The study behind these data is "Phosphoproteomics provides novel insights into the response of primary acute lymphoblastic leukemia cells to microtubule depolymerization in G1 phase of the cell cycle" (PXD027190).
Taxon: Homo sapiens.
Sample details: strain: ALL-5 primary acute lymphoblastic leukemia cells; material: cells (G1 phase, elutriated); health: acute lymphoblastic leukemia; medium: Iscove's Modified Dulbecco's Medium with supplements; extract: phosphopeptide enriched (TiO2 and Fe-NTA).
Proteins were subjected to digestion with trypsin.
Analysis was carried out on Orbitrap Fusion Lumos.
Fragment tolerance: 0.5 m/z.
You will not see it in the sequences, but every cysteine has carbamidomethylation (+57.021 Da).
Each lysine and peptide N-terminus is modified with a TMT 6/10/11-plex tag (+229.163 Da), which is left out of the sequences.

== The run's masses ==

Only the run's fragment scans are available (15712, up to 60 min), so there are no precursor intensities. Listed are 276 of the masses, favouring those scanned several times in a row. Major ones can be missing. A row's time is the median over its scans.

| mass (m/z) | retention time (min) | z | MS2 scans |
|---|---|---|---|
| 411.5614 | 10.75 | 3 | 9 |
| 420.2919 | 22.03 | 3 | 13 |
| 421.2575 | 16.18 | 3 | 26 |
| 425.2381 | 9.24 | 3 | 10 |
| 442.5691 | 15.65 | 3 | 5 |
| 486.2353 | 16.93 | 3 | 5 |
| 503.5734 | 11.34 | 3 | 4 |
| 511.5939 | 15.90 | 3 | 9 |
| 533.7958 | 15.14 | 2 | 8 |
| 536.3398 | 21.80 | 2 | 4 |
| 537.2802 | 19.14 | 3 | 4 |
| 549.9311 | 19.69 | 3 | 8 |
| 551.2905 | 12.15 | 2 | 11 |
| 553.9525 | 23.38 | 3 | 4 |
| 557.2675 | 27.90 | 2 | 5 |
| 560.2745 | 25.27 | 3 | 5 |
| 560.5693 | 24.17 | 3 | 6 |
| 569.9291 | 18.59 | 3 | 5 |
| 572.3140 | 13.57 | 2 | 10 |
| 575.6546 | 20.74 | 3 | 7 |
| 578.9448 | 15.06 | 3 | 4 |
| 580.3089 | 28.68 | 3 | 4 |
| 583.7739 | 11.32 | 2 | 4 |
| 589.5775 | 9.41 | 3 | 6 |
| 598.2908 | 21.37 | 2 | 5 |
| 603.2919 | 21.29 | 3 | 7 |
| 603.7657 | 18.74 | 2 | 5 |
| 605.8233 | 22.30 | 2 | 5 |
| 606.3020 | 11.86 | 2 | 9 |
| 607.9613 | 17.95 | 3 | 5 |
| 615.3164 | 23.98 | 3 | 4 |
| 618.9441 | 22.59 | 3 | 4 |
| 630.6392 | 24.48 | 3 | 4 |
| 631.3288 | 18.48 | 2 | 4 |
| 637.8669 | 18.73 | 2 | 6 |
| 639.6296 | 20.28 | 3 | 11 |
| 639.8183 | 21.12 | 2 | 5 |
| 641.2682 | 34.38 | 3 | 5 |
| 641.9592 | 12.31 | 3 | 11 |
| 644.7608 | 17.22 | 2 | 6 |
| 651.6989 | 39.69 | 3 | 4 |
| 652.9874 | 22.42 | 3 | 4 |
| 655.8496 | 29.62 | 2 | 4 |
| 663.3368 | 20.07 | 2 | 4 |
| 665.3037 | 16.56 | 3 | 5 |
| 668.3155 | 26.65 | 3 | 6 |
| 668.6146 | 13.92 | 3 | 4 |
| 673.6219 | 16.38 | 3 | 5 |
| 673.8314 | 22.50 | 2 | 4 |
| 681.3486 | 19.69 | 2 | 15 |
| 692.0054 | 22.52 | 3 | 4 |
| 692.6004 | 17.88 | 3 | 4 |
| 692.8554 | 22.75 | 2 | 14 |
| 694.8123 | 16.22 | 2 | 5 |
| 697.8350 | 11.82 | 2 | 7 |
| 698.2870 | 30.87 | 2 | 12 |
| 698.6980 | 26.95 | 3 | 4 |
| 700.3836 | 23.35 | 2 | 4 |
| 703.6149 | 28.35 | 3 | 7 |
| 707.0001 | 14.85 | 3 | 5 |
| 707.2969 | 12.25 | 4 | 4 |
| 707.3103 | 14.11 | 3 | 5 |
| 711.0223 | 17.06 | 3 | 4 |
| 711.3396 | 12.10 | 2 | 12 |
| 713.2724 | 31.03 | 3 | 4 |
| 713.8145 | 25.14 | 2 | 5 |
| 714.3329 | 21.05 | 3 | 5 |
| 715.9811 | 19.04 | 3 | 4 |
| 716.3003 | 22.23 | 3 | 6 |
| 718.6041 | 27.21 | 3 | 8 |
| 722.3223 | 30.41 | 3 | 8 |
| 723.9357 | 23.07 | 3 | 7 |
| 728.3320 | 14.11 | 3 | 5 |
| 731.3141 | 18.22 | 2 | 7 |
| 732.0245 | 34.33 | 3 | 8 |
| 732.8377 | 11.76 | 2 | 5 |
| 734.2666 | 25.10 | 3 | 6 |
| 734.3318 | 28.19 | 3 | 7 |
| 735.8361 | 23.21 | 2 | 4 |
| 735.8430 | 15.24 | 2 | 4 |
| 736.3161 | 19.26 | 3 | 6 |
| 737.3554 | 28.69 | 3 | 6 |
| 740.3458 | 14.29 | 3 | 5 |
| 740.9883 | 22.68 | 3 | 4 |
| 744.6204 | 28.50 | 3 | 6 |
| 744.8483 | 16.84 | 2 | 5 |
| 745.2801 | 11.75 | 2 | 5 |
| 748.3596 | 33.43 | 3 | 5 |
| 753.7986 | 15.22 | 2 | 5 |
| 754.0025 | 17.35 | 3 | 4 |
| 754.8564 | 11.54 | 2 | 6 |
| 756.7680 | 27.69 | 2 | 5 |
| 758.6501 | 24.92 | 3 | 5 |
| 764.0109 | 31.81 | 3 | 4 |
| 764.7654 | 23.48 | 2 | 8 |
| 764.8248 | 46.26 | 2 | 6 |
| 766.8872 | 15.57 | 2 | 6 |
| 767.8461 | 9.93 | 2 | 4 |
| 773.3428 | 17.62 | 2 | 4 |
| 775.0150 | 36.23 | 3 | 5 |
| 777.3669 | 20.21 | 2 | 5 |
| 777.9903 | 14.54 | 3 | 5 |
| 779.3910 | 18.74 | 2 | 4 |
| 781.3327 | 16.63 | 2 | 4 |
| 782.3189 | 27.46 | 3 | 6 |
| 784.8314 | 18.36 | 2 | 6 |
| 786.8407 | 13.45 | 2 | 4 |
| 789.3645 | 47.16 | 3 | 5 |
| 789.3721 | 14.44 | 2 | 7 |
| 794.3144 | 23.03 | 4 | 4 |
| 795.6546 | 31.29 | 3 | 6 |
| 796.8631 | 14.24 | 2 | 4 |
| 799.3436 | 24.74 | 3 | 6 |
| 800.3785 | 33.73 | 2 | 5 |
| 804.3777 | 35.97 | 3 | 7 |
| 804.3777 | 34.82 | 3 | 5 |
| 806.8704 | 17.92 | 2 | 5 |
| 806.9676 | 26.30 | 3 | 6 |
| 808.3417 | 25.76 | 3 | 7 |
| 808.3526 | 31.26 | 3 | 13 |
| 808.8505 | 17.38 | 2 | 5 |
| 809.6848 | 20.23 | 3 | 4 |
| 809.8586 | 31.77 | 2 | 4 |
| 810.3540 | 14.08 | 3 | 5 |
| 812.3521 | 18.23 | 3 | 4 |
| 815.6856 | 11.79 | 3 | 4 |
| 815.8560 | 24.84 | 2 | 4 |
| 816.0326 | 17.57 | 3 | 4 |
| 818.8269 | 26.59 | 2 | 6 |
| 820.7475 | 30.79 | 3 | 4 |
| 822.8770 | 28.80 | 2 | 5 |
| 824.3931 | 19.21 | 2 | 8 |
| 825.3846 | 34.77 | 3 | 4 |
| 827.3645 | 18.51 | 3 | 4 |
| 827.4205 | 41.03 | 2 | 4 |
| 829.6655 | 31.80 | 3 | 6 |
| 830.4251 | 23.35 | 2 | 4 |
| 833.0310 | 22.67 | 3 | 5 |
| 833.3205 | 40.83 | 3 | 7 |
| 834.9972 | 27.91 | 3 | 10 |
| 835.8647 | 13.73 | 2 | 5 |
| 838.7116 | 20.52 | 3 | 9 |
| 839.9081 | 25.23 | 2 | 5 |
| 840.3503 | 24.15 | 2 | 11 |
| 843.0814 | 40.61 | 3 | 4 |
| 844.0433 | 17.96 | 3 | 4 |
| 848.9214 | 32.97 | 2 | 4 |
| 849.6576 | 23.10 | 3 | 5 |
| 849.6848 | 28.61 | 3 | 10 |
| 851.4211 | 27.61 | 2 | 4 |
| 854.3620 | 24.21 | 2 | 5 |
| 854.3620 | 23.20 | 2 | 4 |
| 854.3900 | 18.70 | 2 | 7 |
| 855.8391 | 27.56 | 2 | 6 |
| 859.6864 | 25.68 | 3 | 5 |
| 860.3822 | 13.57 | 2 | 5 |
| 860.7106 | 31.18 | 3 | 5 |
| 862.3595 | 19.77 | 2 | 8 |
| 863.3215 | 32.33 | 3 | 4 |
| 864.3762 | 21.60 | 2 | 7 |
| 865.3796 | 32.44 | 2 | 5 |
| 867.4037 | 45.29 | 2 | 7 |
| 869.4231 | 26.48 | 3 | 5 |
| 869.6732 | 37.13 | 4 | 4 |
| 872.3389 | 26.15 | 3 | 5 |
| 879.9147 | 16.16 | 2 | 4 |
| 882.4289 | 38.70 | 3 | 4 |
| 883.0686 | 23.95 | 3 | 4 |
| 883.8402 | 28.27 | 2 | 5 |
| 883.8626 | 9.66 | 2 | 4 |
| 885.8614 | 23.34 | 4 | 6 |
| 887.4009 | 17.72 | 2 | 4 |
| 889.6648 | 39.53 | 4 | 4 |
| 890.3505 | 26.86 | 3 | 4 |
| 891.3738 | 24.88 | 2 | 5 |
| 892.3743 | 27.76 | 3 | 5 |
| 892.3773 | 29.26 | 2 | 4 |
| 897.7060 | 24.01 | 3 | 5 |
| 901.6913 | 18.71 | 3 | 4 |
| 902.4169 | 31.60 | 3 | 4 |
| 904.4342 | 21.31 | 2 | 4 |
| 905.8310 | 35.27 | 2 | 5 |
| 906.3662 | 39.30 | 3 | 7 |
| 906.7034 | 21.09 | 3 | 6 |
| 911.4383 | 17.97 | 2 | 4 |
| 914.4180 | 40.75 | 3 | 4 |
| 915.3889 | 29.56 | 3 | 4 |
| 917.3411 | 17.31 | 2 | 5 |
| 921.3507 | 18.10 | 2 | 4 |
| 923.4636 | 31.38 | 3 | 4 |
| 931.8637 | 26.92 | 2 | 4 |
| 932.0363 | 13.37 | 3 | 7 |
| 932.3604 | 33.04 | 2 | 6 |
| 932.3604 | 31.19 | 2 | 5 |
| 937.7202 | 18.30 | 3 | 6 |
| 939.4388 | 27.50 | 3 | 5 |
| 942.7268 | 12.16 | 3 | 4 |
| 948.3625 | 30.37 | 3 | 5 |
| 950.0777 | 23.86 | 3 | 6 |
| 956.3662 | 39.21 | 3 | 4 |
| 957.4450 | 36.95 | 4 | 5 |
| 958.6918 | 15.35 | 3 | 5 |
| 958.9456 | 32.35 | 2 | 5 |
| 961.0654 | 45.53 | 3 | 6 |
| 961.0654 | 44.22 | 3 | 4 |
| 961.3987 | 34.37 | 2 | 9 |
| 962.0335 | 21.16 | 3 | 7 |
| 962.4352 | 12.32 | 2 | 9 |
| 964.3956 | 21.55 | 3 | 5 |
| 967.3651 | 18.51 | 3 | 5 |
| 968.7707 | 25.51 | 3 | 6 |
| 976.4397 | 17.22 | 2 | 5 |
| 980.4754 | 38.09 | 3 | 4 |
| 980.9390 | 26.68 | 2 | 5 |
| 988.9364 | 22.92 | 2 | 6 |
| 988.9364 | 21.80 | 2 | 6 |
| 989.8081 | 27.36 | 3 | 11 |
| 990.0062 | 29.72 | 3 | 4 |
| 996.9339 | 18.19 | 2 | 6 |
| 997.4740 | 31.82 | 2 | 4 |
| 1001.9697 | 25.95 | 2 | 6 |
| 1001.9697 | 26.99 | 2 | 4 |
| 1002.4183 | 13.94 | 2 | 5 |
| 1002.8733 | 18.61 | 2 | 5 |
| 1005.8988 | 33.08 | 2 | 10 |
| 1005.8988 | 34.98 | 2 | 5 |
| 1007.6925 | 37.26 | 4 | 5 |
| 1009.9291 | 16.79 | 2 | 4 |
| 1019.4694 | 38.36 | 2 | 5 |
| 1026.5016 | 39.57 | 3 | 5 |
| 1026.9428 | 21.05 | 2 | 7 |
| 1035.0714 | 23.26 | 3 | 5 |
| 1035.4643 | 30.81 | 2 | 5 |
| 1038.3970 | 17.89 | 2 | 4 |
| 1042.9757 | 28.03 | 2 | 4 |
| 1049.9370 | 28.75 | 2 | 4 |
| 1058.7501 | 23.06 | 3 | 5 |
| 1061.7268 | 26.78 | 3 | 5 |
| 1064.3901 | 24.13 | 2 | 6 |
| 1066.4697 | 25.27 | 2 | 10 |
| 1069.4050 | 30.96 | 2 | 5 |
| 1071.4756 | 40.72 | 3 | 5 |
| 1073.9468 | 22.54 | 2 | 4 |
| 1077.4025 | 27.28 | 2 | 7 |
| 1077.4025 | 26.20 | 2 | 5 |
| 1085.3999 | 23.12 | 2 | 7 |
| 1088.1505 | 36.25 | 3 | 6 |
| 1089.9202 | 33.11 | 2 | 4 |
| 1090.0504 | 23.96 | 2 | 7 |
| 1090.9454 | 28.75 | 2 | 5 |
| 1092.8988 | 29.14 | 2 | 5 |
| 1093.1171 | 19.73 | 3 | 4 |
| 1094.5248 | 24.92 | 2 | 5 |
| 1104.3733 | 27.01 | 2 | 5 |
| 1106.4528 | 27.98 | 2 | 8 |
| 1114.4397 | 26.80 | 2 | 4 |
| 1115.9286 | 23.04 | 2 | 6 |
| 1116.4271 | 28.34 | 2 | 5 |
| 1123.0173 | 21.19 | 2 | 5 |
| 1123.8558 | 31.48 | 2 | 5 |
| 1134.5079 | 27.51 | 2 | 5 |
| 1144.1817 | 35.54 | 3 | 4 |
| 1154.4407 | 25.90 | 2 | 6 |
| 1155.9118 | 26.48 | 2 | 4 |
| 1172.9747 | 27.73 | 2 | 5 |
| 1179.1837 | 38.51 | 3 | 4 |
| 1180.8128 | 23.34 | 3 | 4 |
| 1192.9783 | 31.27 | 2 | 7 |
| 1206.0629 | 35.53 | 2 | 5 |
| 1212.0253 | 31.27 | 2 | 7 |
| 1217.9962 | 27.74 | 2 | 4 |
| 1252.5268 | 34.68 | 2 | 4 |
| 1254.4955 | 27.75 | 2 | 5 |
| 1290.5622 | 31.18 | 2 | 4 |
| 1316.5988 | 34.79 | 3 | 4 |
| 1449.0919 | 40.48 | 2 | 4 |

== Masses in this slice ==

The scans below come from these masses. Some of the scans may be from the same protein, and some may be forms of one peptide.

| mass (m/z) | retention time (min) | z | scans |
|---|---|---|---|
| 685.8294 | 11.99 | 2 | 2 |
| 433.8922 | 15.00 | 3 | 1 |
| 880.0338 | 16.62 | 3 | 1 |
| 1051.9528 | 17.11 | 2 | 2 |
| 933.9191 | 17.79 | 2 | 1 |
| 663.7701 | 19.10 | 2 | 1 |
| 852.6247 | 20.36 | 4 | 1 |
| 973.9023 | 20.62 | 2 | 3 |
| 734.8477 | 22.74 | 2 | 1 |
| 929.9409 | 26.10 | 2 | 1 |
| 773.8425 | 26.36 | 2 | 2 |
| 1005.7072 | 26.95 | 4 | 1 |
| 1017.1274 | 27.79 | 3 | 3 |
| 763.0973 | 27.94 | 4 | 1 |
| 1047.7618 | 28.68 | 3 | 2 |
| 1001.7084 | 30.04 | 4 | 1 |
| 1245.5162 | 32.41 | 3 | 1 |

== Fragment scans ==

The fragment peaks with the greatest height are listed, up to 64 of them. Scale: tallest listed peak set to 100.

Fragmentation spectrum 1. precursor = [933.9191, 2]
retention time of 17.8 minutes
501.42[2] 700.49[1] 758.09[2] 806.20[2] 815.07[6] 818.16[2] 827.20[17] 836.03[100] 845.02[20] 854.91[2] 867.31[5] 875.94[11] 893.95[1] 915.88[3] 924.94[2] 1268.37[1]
Best candidate: GTGGS[+79.9663]ES[+79.9663]SRASGLVGR, outside chance, 20%; GTGGS[+79.9663]ESS[+79.9663]RASGLVGR, outside chance, 15%; GTGGS[+79.9663]ESSRAS[+79.9663]GLVGR, outside chance, 10%; GTGGSES[+79.9663]S[+79.9663]RASGLVGR, outside chance, 10%
The doubt is over which residue is modified.
Protein: SUN domain-containing protein 2 (SUN2, Q9UH99), if the peptide is right
Fragment matches, assuming the first: [(501.42, "y5+"), (700.49, "b6-H3PO4+"), (867.31, "b7-H3PO4+"), (1268.37, "b11-H3PO4+"), (924.94, "precursor-H2O++")]

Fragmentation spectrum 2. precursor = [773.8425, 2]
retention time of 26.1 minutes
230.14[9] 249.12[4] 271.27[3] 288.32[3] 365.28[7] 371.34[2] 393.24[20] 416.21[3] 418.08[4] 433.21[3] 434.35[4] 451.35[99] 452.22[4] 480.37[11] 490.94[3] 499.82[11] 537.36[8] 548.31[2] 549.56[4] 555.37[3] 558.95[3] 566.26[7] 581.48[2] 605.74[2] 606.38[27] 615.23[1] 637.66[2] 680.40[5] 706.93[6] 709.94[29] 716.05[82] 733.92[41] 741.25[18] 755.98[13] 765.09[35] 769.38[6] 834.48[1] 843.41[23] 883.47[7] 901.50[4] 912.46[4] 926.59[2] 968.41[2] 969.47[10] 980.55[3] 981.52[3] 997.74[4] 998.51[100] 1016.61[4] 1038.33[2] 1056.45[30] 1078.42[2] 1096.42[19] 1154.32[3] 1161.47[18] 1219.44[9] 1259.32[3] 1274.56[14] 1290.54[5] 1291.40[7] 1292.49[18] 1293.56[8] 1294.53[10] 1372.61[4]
Best candidate: YSGS[+79.9663]YNDYLR, secure, 99%
Protein: RNA-binding protein 14 (RBM14, Q96PK6)
Fragment matches: [(288.32, "y2+ +LR"), (451.35, "y3+ +Y"), (566.26, "y4+ +D"), (680.40, "y5+ +N"), (843.41, "y6+ +Y"), (393.24, "b1+ +Y"), (480.37, "b2+ +S"), (537.36, "b3+ +G"), (981.52, "b6+ +S[+79.9663]YN"), (1096.42, "b7+ +D"), (1372.61, "b9+ +YL"), (271.27, "y2-NH3+"), (433.21, "y3-H2O+"), (434.35, "y3-NH3+"), (548.31, "y4-H2O+"), (912.46, "y7-H3PO4+"), (969.47, "y8-H3PO4+"), (1056.45, "y9-H3PO4+"), (606.38, "b4-H3PO4+"), (769.38, "b5-H3PO4+"), (883.47, "b6-H3PO4+"), (998.51, "b7-H3PO4+"), (1078.42, "b7-H2O+"), (1161.47, "b8-H3PO4+"), (1274.56, "b9-H3PO4+"), (365.28, "a1+"), (765.09, "precursor-H2O++")]

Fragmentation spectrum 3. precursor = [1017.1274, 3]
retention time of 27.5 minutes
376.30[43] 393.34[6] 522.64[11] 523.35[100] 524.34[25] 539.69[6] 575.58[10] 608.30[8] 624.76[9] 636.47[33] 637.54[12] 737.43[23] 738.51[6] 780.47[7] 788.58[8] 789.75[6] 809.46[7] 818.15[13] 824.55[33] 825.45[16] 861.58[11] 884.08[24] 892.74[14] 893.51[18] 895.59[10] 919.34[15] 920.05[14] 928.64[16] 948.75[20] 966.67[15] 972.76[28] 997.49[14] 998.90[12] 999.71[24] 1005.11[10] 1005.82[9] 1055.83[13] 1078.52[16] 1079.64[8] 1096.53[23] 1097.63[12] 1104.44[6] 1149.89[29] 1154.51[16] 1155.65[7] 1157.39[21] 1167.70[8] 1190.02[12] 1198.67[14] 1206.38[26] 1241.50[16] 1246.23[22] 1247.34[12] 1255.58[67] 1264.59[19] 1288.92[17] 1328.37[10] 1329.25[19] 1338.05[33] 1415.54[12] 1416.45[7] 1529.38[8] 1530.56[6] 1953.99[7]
Best candidate: YSQGDDDGSSSSGGSS[+79.9663]VAGSQSTLFK, uncertain, 45%; YSQGDDDGSSSSGGS[+79.9663]SVAGSQSTLFK, uncertain, 45%
The doubt is over which residue is modified.
Protein: SUN domain-containing protein 2 (SUN2, Q9UH99)
Fragment matches, assuming the first: [(376.30, "y1+ +K"), (523.35, "y2+ +F"), (636.47, "y3+ +L"), (737.43, "y4+ +T"), (824.55, "y5+ +S"), (1096.53, "y8+ +GSQ"), (1167.70, "y9+ +A"), (818.15, "y14++"), (861.58, "y15++ +S"), (948.75, "y17++ +SS"), (1329.25, "y25++"), (393.34, "b1+ +Y"), (608.30, "b3+ +SQ"), (780.47, "b5+ +GD"), (1154.51, "b9+"), (1241.50, "b10+ +S"), (1415.54, "b12+ +SS"), (1005.82, "b19++"), (1157.39, "b22++ +SQS"), (1338.05, "b25++ +TLF"), (928.64, "b18-H3PO4++"), (1104.44, "b21-H2O++"), (1198.67, "b23-H2O++"), (1288.92, "b25-H3PO4++"), (892.74, "b16++ or b17-H3PO4++"), (524.34, "y2+ iso1"), (637.54, "y3+ iso1"), (738.51, "y4+ iso1"), (825.45, "y5+ iso1"), (1097.63, "y8+ iso1"), (1155.65, "b9+ iso1"), (1416.45, "b12+ iso1")]

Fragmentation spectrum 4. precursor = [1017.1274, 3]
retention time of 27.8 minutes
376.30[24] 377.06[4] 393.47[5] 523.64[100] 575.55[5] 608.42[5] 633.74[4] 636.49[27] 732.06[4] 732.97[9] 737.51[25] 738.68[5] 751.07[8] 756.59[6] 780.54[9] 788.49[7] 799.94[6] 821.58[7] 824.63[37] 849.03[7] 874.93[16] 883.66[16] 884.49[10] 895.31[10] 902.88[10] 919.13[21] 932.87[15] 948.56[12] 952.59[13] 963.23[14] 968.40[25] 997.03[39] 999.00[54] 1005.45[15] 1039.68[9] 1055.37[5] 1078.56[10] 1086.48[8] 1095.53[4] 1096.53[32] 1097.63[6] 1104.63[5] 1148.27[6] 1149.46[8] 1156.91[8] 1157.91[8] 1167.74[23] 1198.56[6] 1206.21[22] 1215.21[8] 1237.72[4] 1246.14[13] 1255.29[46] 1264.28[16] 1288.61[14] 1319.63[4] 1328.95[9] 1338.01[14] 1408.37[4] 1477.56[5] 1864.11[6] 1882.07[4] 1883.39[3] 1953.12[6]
Best candidate: YSQGDDDGS[+79.9663]SSSGGSSVAGSQSTLFK, outside chance, 35%; YSQGDDDGSS[+79.9663]SSGGSSVAGSQSTLFK, outside chance, 30%; YSQGDDDGSSS[+79.9663]SGGSSVAGSQSTLFK, outside chance, 20%; YSQGDDDGSSSS[+79.9663]GGSSVAGSQSTLFK, outside chance, 10%
The doubt is over which residue is modified.
Protein: SUN domain-containing protein 2 (SUN2, Q9UH99)
Fragment matches, assuming the first: [(376.30, "y1+ +K"), (636.49, "y3+ +LF"), (737.51, "y4+ +T"), (824.63, "y5+ +S"), (952.59, "y6+ +Q"), (1039.68, "y7+ +S"), (1096.53, "y8+ +G"), (1167.74, "y9+ +A"), (821.58, "y15++"), (393.47, "b1+ +Y"), (608.42, "b3+ +SQ"), (780.54, "b5+ +GD"), (895.31, "b6+ +D"), (849.03, "b15++"), (1156.91, "b22++"), (1264.28, "b24++ +TL"), (1338.01, "b25++ +F"), (1086.48, "y21-H3PO4++"), (1477.56, "b12-H2O+"), (756.59, "b14-H3PO4++"), (799.94, "b15-H3PO4++"), (883.66, "b16-H2O++"), (932.87, "b17-H2O++"), (968.40, "b18-H2O++"), (997.03, "b19-H2O++"), (1104.63, "b21-H2O++"), (1198.56, "b23-H2O++"), (1215.21, "b24-H3PO4++"), (1255.29, "b24-H2O++"), (1288.61, "b25-H3PO4++"), (1328.95, "y25++ or b25-H2O++"), (738.68, "y4+ iso1"), (1097.63, "y8+ iso1")]

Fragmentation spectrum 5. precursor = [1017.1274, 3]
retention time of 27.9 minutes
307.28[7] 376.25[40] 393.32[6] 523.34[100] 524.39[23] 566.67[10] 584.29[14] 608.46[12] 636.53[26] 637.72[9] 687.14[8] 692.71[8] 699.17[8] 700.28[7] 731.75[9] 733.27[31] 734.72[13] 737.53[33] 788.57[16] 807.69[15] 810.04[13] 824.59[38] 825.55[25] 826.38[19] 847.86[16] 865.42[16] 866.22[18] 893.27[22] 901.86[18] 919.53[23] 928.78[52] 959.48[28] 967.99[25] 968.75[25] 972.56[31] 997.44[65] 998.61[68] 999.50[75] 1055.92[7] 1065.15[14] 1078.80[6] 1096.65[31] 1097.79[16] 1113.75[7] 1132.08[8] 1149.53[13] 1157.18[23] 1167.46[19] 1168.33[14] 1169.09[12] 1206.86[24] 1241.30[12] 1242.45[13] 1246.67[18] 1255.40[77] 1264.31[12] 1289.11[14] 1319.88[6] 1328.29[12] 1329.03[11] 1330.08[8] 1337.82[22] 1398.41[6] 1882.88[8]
Best candidate: YSQGDDDGSSSS[+79.9663]GGSSVAGSQSTLFK, outside chance, 25%; YSQGDDDGSSSSGGS[+79.9663]SVAGSQSTLFK, outside chance, 15%; YSQGDDDGSSS[+79.9663]SGGSSVAGSQSTLFK, outside chance, 15%; YSQGDDDGSSSSGGSS[+79.9663]VAGSQSTLFK, outside chance, 10%
The doubt is over which residue is modified.
Protein: SUN domain-containing protein 2 (SUN2, Q9UH99), if the peptide is right
Fragment matches, assuming the first: [(376.25, "y1+ +K"), (523.34, "y2+ +F"), (636.53, "y3+ +L"), (737.53, "y4+ +T"), (824.59, "y5+ +S"), (1096.65, "y8+ +GSQ"), (1167.46, "y9+ +A"), (584.29, "y9++"), (393.32, "b1+ +Y"), (608.46, "b3+ +SQ"), (1241.30, "b10+"), (1882.88, "b17+"), (1113.75, "b21++"), (1157.18, "b22++ +S"), (1264.31, "b24++ +TL"), (1337.82, "b25++ +F"), (1149.53, "y9-H2O+"), (699.17, "b12-H3PO4++"), (893.27, "b17-H3PO4++"), (928.78, "b18-H3PO4++"), (1255.40, "b24-H2O++"), (1329.03, "y25++ or b25-H2O++"), (524.39, "y2+ iso1"), (637.72, "y3+ iso1"), (825.55, "y5+ iso1"), (1097.79, "y8+ iso1"), (1168.33, "y9+ iso1")]

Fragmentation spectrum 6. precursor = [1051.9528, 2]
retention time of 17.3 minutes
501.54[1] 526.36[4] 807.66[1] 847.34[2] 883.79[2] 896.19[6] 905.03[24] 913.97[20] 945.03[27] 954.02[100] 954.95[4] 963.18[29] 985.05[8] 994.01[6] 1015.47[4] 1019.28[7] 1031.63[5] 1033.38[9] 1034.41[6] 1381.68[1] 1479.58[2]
Best candidate: unknown

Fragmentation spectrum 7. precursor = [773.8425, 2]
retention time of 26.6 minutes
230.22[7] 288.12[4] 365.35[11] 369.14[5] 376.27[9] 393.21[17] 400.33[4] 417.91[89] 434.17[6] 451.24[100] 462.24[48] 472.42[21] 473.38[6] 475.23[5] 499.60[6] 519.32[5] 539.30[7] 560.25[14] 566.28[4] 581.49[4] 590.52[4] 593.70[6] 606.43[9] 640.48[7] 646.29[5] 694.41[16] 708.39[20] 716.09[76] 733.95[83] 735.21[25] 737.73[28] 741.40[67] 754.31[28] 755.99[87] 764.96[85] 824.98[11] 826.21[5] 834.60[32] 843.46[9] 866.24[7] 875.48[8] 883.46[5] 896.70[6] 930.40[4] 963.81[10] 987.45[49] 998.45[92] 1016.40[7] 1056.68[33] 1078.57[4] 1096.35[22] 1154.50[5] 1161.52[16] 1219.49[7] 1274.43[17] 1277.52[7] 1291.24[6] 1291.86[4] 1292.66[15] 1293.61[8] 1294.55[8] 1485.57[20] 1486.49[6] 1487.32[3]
Same precursor as scan 2. A modification may sit on another residue here, which would move the fragments between the two sites. Shared peaks include scan 2's b1+, b7+, y2+, y3+, y4+ and y6+.
Best candidate: YS[+79.9663]GSYNDYLR, secure, 99%
Protein: RNA-binding protein 14 (RBM14, Q96PK6)
Fragment matches: [(288.12, "y2+ +LR"), (451.24, "y3+ +Y"), (566.28, "y4+ +D"), (843.46, "y6+ +YN"), (930.40, "y7+ +S"), (987.45, "y8+ +G"), (1154.50, "y9+ +S[+79.9663]"), (393.21, "b1+ +Y"), (560.25, "b2+ +S[+79.9663]"), (1096.35, "b7+"), (434.17, "y3-NH3+"), (462.24, "b2-H3PO4+"), (519.32, "b3-H3PO4+"), (606.43, "b4-H3PO4+"), (883.46, "b6-H3PO4+"), (998.45, "b7-H3PO4+"), (1161.52, "b8-H3PO4+"), (1274.43, "b9-H3PO4+"), (365.35, "a1+"), (764.96, "precursor-H2O++")]

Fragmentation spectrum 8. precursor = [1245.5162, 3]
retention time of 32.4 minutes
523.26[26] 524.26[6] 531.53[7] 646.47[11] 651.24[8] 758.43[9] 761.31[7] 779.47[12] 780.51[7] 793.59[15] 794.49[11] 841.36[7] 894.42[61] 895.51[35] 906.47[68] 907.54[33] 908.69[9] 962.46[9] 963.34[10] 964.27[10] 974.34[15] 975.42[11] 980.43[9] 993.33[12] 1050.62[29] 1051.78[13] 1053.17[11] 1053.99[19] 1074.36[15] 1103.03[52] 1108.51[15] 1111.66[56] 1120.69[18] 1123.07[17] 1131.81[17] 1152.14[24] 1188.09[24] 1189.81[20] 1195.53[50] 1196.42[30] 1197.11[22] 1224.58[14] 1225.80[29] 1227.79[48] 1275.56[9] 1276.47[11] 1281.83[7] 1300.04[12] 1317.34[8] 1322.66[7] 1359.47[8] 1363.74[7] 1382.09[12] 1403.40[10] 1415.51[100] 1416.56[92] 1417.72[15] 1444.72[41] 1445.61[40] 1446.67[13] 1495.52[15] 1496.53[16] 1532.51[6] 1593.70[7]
Best candidate: ATEDFLGSSSGYSS[+79.9663]EDDYVGYSDVDQQSSSSR, uncertain, 50%; ATEDFLGSSSGYS[+79.9663]SEDDYVGYSDVDQQSSSSR, outside chance, 25%; ATEDFLGSSSGYSSEDDYVGYS[+79.9663]DVDQQSSSSR, outside chance, 10%
The doubt is over which residue is modified.
Protein: SUN domain-containing protein 2 (SUN2, Q9UH99)
Fragment matches, assuming the first: [(523.26, "y5+"), (651.24, "y6+ +Q"), (779.47, "y7+ +Q"), (894.42, "y8+ +D"), (993.33, "y9+ +V"), (1108.51, "y10+ +D"), (1195.53, "y11+ +S"), (1227.79, "y21++"), (646.47, "b4+"), (906.47, "b6+ +FL"), (1050.62, "b8+ +GS"), (1224.58, "b10+ +SS"), (1444.72, "b12+ +GY"), (761.31, "y7-H2O+"), (1593.70, "y29-H2O++"), (980.43, "b17-H3PO4++"), (1111.66, "b19-H3PO4++"), (1322.66, "b23-H3PO4++"), (1415.51, "y13+ or y26++"), (524.26, "y5+ iso1"), (780.51, "y7+ iso1"), (895.51, "y8+ iso1"), (907.54, "b6+ iso1"), (1051.78, "b8+ iso1"), (1196.42, "y11+ iso1"), (1445.61, "b12+ iso1")]

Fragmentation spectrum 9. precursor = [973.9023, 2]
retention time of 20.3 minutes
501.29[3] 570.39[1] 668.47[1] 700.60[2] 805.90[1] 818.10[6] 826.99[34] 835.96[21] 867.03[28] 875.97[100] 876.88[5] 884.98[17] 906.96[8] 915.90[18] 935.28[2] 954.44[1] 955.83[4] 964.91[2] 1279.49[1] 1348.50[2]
Best candidate: GTGGS[+79.9663]ESS[+79.9663]RAS[+79.9663]GLVGR, outside chance, 20%; GTGGS[+79.9663]ES[+79.9663]SRAS[+79.9663]GLVGR, outside chance, 15%; GTGGSES[+79.9663]S[+79.9663]RAS[+79.9663]GLVGR, outside chance, 15%; GT[+79.9663]GGSESS[+79.9663]RAS[+79.9663]GLVGR, outside chance, 15%
The doubt is over which residue is modified.
Protein: SUN domain-containing protein 2 (SUN2, Q9UH99), if the peptide is right
Fragment matches, assuming the first: [(501.29, "y5+"), (884.98, "b7+"), (1279.49, "b10+ +S[+79.9663]RA"), (570.39, "y6-H3PO4+"), (954.44, "b8-H3PO4+"), (1348.50, "b11-H3PO4+")]

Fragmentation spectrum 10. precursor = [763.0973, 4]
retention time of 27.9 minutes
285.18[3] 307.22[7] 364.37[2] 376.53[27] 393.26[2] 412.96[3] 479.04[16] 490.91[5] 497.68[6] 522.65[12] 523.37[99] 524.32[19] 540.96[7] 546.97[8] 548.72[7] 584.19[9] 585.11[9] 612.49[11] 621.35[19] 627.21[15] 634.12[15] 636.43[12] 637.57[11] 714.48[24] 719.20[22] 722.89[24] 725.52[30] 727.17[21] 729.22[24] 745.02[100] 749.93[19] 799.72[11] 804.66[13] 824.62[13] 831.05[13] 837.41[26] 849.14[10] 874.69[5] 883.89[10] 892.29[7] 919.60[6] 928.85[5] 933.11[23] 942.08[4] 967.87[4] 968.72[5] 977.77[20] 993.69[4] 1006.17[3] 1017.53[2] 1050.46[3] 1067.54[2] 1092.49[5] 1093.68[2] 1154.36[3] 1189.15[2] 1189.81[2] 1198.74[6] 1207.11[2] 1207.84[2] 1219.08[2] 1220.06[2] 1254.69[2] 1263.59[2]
Best candidate: YSQGDDDGSSSS[+79.9663]GGSSVAGSQSTLFK, outside chance, 25%; YSQGDDDGSS[+79.9663]SSGGSSVAGSQSTLFK, outside chance, 20%; YSQGDDDGSSS[+79.9663]SGGSSVAGSQSTLFK, outside chance, 20%; YSQGDDDGSSSSGGS[+79.9663]SVAGSQSTLFK, outside chance, 15%
The doubt is over which residue is modified.
Protein: SUN domain-containing protein 2 (SUN2, Q9UH99), if the peptide is right
Fragment matches, assuming the first: [(376.53, "y1+ +K"), (523.37, "y2+ +F"), (636.43, "y3+ +L"), (824.62, "y5+ +ST"), (412.96, "y5++"), (634.12, "y10++"), (393.26, "b1+ +Y"), (1067.54, "b8+"), (1154.36, "b9+ +S"), (621.35, "b10++ +S"), (849.14, "b15++"), (892.29, "b16++ +S"), (942.08, "b17++ +V"), (977.77, "b18++ +A"), (1006.17, "b19++ +G"), (1050.46, "b8-NH3+"), (933.11, "b17-H2O++"), (1198.74, "b23-H2O++"), (524.32, "y2+ iso1")]

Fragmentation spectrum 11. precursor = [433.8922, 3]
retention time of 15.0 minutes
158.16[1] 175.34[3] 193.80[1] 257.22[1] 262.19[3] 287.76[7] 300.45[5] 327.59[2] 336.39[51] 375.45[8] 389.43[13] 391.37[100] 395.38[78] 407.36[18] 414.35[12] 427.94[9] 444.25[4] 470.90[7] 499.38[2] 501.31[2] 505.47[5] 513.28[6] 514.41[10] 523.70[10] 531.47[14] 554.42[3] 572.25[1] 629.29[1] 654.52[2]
Best candidate: RLGDS[+79.9663]SLSR, probable, 90%
Protein: Eukaryotic translation initiation factor 3 subunit A (EIF3A, Q14152)
Fragment matches: [(262.19, "y2+ +SR"), (375.45, "y3+ +L"), (629.29, "y5+ +S[+79.9663]S"), (499.38, "b2+ +RL"), (336.39, "b4++ +GD"), (444.25, "y4-H2O+"), (414.35, "b6-H3PO4++"), (470.90, "b7-H3PO4++"), (514.41, "b8-H3PO4++"), (554.42, "b8-H2O++"), (427.94, "precursor-H2O+++")]

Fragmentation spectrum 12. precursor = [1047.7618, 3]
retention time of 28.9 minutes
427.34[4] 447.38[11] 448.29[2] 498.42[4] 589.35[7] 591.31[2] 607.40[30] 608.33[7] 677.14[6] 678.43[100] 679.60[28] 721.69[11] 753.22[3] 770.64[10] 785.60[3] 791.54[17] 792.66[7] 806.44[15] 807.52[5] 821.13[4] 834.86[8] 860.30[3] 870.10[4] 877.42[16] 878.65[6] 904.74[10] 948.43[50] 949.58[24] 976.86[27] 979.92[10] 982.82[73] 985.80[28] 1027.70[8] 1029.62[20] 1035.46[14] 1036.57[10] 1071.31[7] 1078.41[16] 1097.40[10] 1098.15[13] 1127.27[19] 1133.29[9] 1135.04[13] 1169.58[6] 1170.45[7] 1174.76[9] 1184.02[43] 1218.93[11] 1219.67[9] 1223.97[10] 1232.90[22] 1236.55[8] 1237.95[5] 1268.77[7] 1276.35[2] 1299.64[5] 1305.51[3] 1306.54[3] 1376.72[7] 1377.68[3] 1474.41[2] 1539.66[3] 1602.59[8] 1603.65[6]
Best candidate: unassigned

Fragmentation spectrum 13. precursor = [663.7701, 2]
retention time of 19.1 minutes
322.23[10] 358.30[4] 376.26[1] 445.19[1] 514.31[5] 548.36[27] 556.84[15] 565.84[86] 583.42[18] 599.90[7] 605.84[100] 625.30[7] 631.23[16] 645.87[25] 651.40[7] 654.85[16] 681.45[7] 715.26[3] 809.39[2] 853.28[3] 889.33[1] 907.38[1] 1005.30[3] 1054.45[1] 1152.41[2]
Best candidate: QSS[+79.9663]S[+79.9663]PEFR, probable, 90%; QS[+79.9663]SS[+79.9663]PEFR, outside chance, 5%
The doubt is over which residue is modified.
Protein: E3 ubiquitin-protein ligase Topors (TOPORS, Q9NS56)
Fragment matches, assuming the first: [(322.23, "y2+ +FR"), (548.36, "y4+ +PE"), (715.26, "y5+ +S[+79.9663]"), (358.30, "b1+ +Q"), (445.19, "b2+ +S"), (1005.30, "b6+"), (1152.41, "b7+ +F"), (514.31, "b3-H3PO4+"), (681.45, "b4-H3PO4+"), (907.38, "b6-H3PO4+"), (1054.45, "b7-H3PO4+"), (654.85, "precursor-H2O++")]

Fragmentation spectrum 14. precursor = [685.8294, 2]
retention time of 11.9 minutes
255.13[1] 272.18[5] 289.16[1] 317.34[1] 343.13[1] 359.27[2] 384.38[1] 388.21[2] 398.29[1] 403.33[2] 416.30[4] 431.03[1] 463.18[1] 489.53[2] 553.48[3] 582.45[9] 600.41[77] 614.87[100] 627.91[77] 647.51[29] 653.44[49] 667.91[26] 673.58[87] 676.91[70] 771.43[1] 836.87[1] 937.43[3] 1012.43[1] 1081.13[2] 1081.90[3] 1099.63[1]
Best candidate: SATTT[+79.9663]PSGSPR, favoured, 75%; SATT[+79.9663]TPSGSPR, outside chance, 20%
The doubt is over which residue is modified.
Protein: AP2-associated protein kinase 1 (AAK1, Q2M2I8)
Fragment matches, assuming the first: [(272.18, "y2+ +PR"), (359.27, "y3+ +S"), (416.30, "y4+ +G"), (600.41, "y6+ +PS"), (489.53, "b3+ +SAT"), (771.43, "b5+ +TT[+79.9663]"), (582.45, "y6-H2O+"), (673.58, "b5-H3PO4+"), (937.43, "b7-H2O+"), (676.91, "precursor-H2O++")]

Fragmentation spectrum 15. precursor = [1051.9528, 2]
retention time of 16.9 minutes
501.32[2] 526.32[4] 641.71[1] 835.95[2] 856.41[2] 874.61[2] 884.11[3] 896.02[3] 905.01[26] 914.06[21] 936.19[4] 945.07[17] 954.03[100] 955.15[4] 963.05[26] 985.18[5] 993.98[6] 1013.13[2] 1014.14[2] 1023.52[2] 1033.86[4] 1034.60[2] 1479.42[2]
Best candidate: unidentified

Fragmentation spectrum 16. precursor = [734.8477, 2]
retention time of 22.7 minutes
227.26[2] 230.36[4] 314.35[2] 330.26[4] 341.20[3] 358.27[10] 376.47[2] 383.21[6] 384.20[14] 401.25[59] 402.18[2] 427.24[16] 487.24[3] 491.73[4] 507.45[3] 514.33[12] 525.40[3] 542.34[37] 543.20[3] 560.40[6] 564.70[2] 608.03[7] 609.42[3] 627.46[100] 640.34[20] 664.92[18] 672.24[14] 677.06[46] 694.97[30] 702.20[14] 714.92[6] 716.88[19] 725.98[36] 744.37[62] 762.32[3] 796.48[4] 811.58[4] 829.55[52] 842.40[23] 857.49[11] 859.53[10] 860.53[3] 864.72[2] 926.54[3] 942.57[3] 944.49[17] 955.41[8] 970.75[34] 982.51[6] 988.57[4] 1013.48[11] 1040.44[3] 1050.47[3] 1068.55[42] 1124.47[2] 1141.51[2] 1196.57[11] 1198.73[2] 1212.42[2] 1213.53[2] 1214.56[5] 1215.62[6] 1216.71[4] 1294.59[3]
Best candidate: QS[+79.9663]DSDLIPER, secure, 99%
Protein: TBC1 domain family member 14 (TBC1D14, Q9P2M4)
Fragment matches: [(401.25, "y3+ +PER"), (514.33, "y4+ +I"), (627.46, "y5+ +L"), (829.55, "y7+ +SD"), (944.49, "y8+ +D"), (358.27, "b1+ +Q"), (525.40, "b2+ +S[+79.9663]"), (640.34, "b3+ +D"), (842.40, "b5+ +SD"), (955.41, "b6+ +L"), (1068.55, "b7+ +I"), (1294.59, "b9+ +PE"), (383.21, "y3-H2O+"), (384.20, "y3-NH3+"), (609.42, "y5-H2O+"), (811.58, "y7-H2O+"), (926.54, "y8-H2O+"), (1013.48, "y9-H3PO4+"), (427.24, "b2-H3PO4+"), (542.34, "b3-H3PO4+"), (744.37, "b5-H3PO4+"), (857.49, "b6-H3PO4+"), (1050.47, "b7-H2O+"), (1196.57, "b9-H3PO4+"), (330.26, "a1+"), (725.98, "precursor-H2O++"), (402.18, "y3+ iso1"), (543.20, "b3-H3PO4+ iso1")]

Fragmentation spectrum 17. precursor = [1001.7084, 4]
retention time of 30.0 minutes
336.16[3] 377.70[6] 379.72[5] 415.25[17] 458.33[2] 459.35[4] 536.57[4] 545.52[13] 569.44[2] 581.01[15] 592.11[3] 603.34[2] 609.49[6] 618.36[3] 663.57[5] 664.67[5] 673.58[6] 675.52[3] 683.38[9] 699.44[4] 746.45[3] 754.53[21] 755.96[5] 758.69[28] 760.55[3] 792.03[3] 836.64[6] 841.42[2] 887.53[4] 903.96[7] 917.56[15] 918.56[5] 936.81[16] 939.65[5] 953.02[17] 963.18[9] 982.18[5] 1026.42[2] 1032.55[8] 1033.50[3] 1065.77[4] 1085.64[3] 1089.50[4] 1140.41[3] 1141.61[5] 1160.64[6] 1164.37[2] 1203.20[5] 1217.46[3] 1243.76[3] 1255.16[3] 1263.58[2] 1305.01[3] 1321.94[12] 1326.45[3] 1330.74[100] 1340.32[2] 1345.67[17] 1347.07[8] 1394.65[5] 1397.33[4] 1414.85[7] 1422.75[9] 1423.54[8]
Best candidate: GQPGNAYDGAGQPSAAYLSMSQGAVANANST[+79.9663]PPPYER, favoured, 80%; GQPGNAYDGAGQPSAAYLSMSQGAVANANS[+79.9663]TPPPYER, outside chance, 20%
The doubt is over which residue is modified.
Protein: RNA-binding protein 14 (RBM14, Q96PK6)
Fragment matches, assuming the first: [(379.72, "y6++"), (1026.42, "y8+ +ST[+79.9663]"), (1085.64, "y20++"), (1422.75, "y27++"), (415.25, "b2+ +GQ"), (569.44, "b4+ +PG"), (683.38, "b5+ +N"), (754.53, "b6+ +A"), (917.56, "b7+ +Y"), (1032.55, "b8+ +D"), (1089.50, "b9+ +G"), (545.52, "b9++"), (1160.64, "b10+ +A"), (581.01, "b10++"), (1345.67, "b12+ +GQ"), (1255.16, "b24++"), (1340.32, "b26++ +VA"), (1397.33, "b27++ +N"), (841.42, "y7-H3PO4+"), (936.81, "y18-H3PO4++"), (918.56, "b7+ iso1"), (1033.50, "b8+ iso1")]

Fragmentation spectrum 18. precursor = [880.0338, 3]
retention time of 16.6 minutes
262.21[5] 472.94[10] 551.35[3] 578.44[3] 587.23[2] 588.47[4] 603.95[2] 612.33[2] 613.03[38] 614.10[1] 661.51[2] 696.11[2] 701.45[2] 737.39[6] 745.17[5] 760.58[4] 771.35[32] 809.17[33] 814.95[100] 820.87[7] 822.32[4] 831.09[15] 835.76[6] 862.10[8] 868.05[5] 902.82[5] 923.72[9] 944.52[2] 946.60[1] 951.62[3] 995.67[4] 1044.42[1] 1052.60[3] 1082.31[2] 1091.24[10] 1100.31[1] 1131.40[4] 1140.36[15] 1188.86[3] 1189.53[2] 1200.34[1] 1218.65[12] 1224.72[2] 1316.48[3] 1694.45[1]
Best candidate: TQEISRPNS[+79.9663]PS[+79.9663]EGEGESSDSR, secure, 99%
Protein: Arginine-glutamic acid dipeptide repeats protein (RERE, Q9P2R6)
Fragment matches: [(262.21, "y2+ +SR"), (551.35, "y5+ +SSD"), (737.39, "y7+ +GE"), (923.72, "y9+ +GE"), (1052.60, "y10+ +E"), (1316.48, "y12+ +PS[+79.9663]"), (588.47, "b3+ +TQE"), (701.45, "b4+ +I"), (472.94, "b6++ +SR"), (578.44, "b8++ +PN"), (951.62, "b14++"), (1131.40, "b18++"), (1218.65, "y12-H3PO4+"), (771.35, "b5-NH3+"), (1224.72, "b9-H3PO4+"), (613.03, "b9-H3PO4++"), (661.51, "b10-H3PO4++"), (745.17, "b11-H3PO4++"), (809.17, "b12-H3PO4++"), (902.82, "b14-H3PO4++"), (995.67, "b16-H3PO4++"), (1140.36, "b19-H3PO4++"), (760.58, "a5+")]

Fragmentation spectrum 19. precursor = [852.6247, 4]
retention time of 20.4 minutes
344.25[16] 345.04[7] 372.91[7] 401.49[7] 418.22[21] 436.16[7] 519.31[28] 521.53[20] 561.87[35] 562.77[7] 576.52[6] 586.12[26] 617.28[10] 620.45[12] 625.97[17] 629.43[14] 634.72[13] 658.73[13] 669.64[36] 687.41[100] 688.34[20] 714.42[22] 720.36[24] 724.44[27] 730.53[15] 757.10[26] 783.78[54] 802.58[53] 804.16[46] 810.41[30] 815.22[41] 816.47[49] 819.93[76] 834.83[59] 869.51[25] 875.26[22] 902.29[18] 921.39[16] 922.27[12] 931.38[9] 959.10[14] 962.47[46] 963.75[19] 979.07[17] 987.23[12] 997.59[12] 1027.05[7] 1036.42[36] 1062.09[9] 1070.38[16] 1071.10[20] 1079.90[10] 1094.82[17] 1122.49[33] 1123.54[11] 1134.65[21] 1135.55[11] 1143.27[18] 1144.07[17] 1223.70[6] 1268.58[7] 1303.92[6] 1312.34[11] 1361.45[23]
Best candidate: VLTEGS[+79.9663]DQESEKDNSQCCDPATNER, uncertain, 60%; VLT[+79.9663]EGSDQESEKDNSQCCDPATNER, outside chance, 35%
The doubt is over which residue is modified.
Protein: Zinc finger protein 660 (ZNF660, Q6AZW8)
Fragment matches, assuming the first: [(418.22, "y3+ +NER"), (519.31, "y4+ +T"), (687.41, "y6+ +PA"), (344.25, "y6++"), (802.58, "y7+ +D"), (962.47, "y8+ +C"), (1122.49, "y9+ +C"), (561.87, "y9++"), (625.97, "y10++ +Q"), (783.78, "y13++ +DNS"), (757.10, "y17+++"), (1268.58, "b9+"), (921.39, "b12++ +SEK"), (979.07, "b13++ +D"), (1036.42, "b14++ +N"), (1079.90, "b15++ +S"), (1223.70, "b17++ +QC"), (1303.92, "b18++ +C"), (1361.45, "b19++ +D"), (987.23, "b14-H3PO4++"), (1094.82, "b16-H3PO4++"), (1134.65, "b16-H2O++"), (1312.34, "b19-H3PO4++"), (1070.38, "y16++ or b15-H2O++"), (688.34, "y6+ iso1"), (1123.54, "y9+ iso1")]

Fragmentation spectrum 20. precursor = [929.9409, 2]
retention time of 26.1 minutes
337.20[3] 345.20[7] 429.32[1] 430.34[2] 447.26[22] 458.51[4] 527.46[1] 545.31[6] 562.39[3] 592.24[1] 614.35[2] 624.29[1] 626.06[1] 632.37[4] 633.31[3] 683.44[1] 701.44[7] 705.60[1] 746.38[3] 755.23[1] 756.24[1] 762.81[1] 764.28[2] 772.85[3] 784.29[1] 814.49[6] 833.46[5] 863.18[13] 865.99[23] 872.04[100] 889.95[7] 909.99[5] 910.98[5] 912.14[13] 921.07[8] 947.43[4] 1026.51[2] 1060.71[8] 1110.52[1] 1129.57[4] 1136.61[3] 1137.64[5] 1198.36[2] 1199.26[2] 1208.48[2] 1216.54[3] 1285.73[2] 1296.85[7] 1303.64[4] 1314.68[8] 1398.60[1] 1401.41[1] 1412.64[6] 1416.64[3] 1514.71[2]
Best candidate: DISSS[+79.9663]LNSLADSNAR, favoured, 70%; DISS[+79.9663]SLNSLADSNAR, outside chance, 15%; DIS[+79.9663]SSLNSLADSNAR, outside chance, 10%
The doubt is over which residue is modified.
Protein: Metastasis-associated protein MTA2 (MTA2, O94776)
Fragment matches, assuming the first: [(447.26, "y4+"), (562.39, "y5+ +D"), (633.31, "y6+ +A"), (746.38, "y7+ +L"), (833.46, "y8+ +S"), (947.43, "y9+ +N"), (345.20, "b1+ +D"), (545.31, "b3+ +IS"), (632.37, "b4+ +S"), (1026.51, "b7+ +S[+79.9663]LN"), (1412.64, "b11+"), (1129.57, "y11-H3PO4+"), (1216.54, "y12-H3PO4+"), (1303.64, "y13-H3PO4+"), (1416.64, "y14-H3PO4+"), (614.35, "b4-H2O+"), (701.44, "b5-H3PO4+"), (814.49, "b6-H3PO4+"), (430.34, "a2+"), (1314.68, "b11-H3PO4+ or y12+"), (921.07, "precursor-H2O++")]

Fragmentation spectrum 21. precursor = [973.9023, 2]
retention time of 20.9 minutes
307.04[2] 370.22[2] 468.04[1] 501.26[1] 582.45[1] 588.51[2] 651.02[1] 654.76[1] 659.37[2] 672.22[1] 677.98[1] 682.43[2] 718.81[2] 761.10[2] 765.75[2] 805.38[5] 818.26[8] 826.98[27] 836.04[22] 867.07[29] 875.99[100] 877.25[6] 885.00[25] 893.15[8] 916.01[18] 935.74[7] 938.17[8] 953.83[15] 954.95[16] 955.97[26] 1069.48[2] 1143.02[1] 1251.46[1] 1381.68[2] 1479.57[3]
Best candidate: GT[+79.9663]GGS[+79.9663]ES[+79.9663]SRASGLVGR, uncertain, 45%; GT[+79.9663]GGS[+79.9663]ESS[+79.9663]RASGLVGR, outside chance, 35%; GT[+79.9663]GGSES[+79.9663]S[+79.9663]RASGLVGR, outside chance, 5%
The doubt is over which residue is modified.
Protein: SUN domain-containing protein 2 (SUN2, Q9UH99)
Fragment matches, assuming the first: [(501.26, "y5+"), (659.37, "y7+ +AS"), (1069.48, "y10+ +S[+79.9663]SR"), (1479.57, "y14+"), (1381.68, "y14-H3PO4+"), (370.22, "b2-H3PO4+")]

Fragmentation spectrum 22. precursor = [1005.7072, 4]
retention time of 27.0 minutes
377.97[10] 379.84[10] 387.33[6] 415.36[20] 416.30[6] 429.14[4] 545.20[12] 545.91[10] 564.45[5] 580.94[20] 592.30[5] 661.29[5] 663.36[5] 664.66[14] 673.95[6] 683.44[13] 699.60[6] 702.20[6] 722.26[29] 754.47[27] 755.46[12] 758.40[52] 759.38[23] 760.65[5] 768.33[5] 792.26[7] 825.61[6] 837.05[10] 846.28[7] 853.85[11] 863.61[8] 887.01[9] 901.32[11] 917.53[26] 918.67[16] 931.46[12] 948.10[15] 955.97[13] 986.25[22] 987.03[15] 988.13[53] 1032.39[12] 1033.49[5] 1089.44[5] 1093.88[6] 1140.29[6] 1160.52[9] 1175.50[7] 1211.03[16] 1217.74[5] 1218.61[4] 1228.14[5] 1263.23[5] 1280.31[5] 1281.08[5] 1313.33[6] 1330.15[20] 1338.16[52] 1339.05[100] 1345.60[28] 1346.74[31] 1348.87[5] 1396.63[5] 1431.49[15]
Best candidate: GQPGNAYDGAGQPSAAYLSM[+15.9949]SQGAVANANST[+79.9663]PPPYER, uncertain, 55%; GQPGNAYDGAGQPSAAYLSM[+15.9949]SQGAVANANS[+79.9663]TPPPYER, uncertain, 45%
The doubt is over which residue is modified.
Protein: RNA-binding protein 14 (RBM14, Q96PK6)
Fragment matches, assuming the first: [(564.45, "y4+"), (661.29, "y5+ +P"), (758.40, "y6+ +P"), (379.84, "y6++"), (663.36, "y11++"), (1396.63, "y12+ +A"), (1338.16, "y25++"), (415.36, "b2+ +GQ"), (683.44, "b5+ +PGN"), (754.47, "b6+ +A"), (377.97, "b6++"), (917.53, "b7+ +Y"), (1032.39, "b8+ +D"), (1089.44, "b9+ +G"), (1160.52, "b10+ +A"), (580.94, "b10++"), (1217.74, "b11+ +G"), (1345.60, "b12+ +Q"), (1263.23, "b24++"), (699.60, "y13-H3PO4++"), (988.13, "y19-H3PO4++"), (1339.05, "b26-H2O++"), (387.33, "a2+"), (416.30, "b2+ iso1"), (755.46, "b6+ iso1"), (759.38, "y6+ iso1"), (918.67, "b7+ iso1"), (1033.49, "b8+ iso1")]

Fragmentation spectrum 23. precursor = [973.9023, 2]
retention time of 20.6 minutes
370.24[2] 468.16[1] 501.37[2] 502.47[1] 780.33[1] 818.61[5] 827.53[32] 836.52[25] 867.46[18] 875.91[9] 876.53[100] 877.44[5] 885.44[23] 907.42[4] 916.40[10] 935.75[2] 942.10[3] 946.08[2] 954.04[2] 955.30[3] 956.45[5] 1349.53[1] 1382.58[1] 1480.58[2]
Best candidate: GT[+79.9663]GGS[+79.9663]ES[+79.9663]SRASGLVGR, outside chance, 10%; GT[+79.9663]GGS[+79.9663]ESS[+79.9663]RASGLVGR, outside chance, 10%; GTGGS[+79.9663]ESS[+79.9663]RAS[+79.9663]GLVGR, outside chance, 5%; GTGGS[+79.9663]ES[+79.9663]S[+79.9663]RASGLVGR, outside chance, 5%
The doubt is over which residue is modified.
Protein: SUN domain-containing protein 2 (SUN2, Q9UH99), if the peptide is right
Fragment matches, assuming the first: [(501.37, "y5+"), (468.16, "b2+ +GT[+79.9663]"), (885.44, "y9-NH3+"), (370.24, "b2-H3PO4+"), (780.33, "b6-H3PO4+")]

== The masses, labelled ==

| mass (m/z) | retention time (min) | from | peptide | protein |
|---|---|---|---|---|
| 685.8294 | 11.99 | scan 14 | SATTT[+79.9663]PSGSPR (site uncertain) | AAK1 |
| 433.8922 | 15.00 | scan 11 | RLGDS[+79.9663]SLSR | EIF3A |
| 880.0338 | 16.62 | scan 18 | TQEISRPNS[+79.9663]PS[+79.9663]EGEGESSDSR | RERE |
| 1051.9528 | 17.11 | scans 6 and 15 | unknown | - |
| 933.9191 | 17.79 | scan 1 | GTGGS[+79.9663]ES[+79.9663]SRASGLVGR (only a guess) | SUN2, if the peptide is right |
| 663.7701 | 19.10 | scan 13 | QSS[+79.9663]S[+79.9663]PEFR (site uncertain) | TOPORS |
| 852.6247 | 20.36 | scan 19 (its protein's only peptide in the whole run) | VLTEGS[+79.9663]DQESEKDNSQCCDPATNER (site uncertain) | ZNF660 (rests on one peptide) |
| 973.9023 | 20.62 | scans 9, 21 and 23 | GT[+79.9663]GGS[+79.9663]ES[+79.9663]SRASGLVGR (site uncertain) | SUN2 |
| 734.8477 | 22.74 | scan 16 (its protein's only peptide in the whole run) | QS[+79.9663]DSDLIPER | TBC1D14 (rests on one peptide) |
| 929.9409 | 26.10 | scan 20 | DISSS[+79.9663]LNSLADSNAR (site uncertain) | MTA2 |
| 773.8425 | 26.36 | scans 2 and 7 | YSGS[+79.9663]YNDYLR | RBM14 |
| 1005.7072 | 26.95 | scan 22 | GQPGNAYDGAGQPSAAYLSM[+15.9949]SQGAVANANST[+79.9663]PPPYER (site uncertain) | RBM14 |
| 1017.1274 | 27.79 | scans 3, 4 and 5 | YSQGDDDGSSSSGGSS[+79.9663]VAGSQSTLFK (site uncertain) | SUN2 |
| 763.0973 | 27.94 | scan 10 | YSQGDDDGSSSS[+79.9663]GGSSVAGSQSTLFK (only a guess) | SUN2, if the peptide is right |
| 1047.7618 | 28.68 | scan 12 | unknown | - |
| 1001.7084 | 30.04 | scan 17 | GQPGNAYDGAGQPSAAYLSMSQGAVANANST[+79.9663]PPPYER (site uncertain) | RBM14 |
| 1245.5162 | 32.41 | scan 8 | ATEDFLGSSSGYSS[+79.9663]EDDYVGYSDVDQQSSSSR (site uncertain) | SUN2 |

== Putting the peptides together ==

- Scans 2, 7, 17 and 22: 2 peptides of RNA-binding protein 14 (RBM14, Q96PK6). These scans cover residues 542-578 and 648-657 of its 669 residues.
- Scans 3, 4, 8 and 21: 3 peptides of SUN domain-containing protein 2 (SUN2, Q9UH99). These scans cover residues 11-36, 106-121 and 123-154 of its 717 residues. Scans 1, 5, 9, 10 and 23 may belong here too.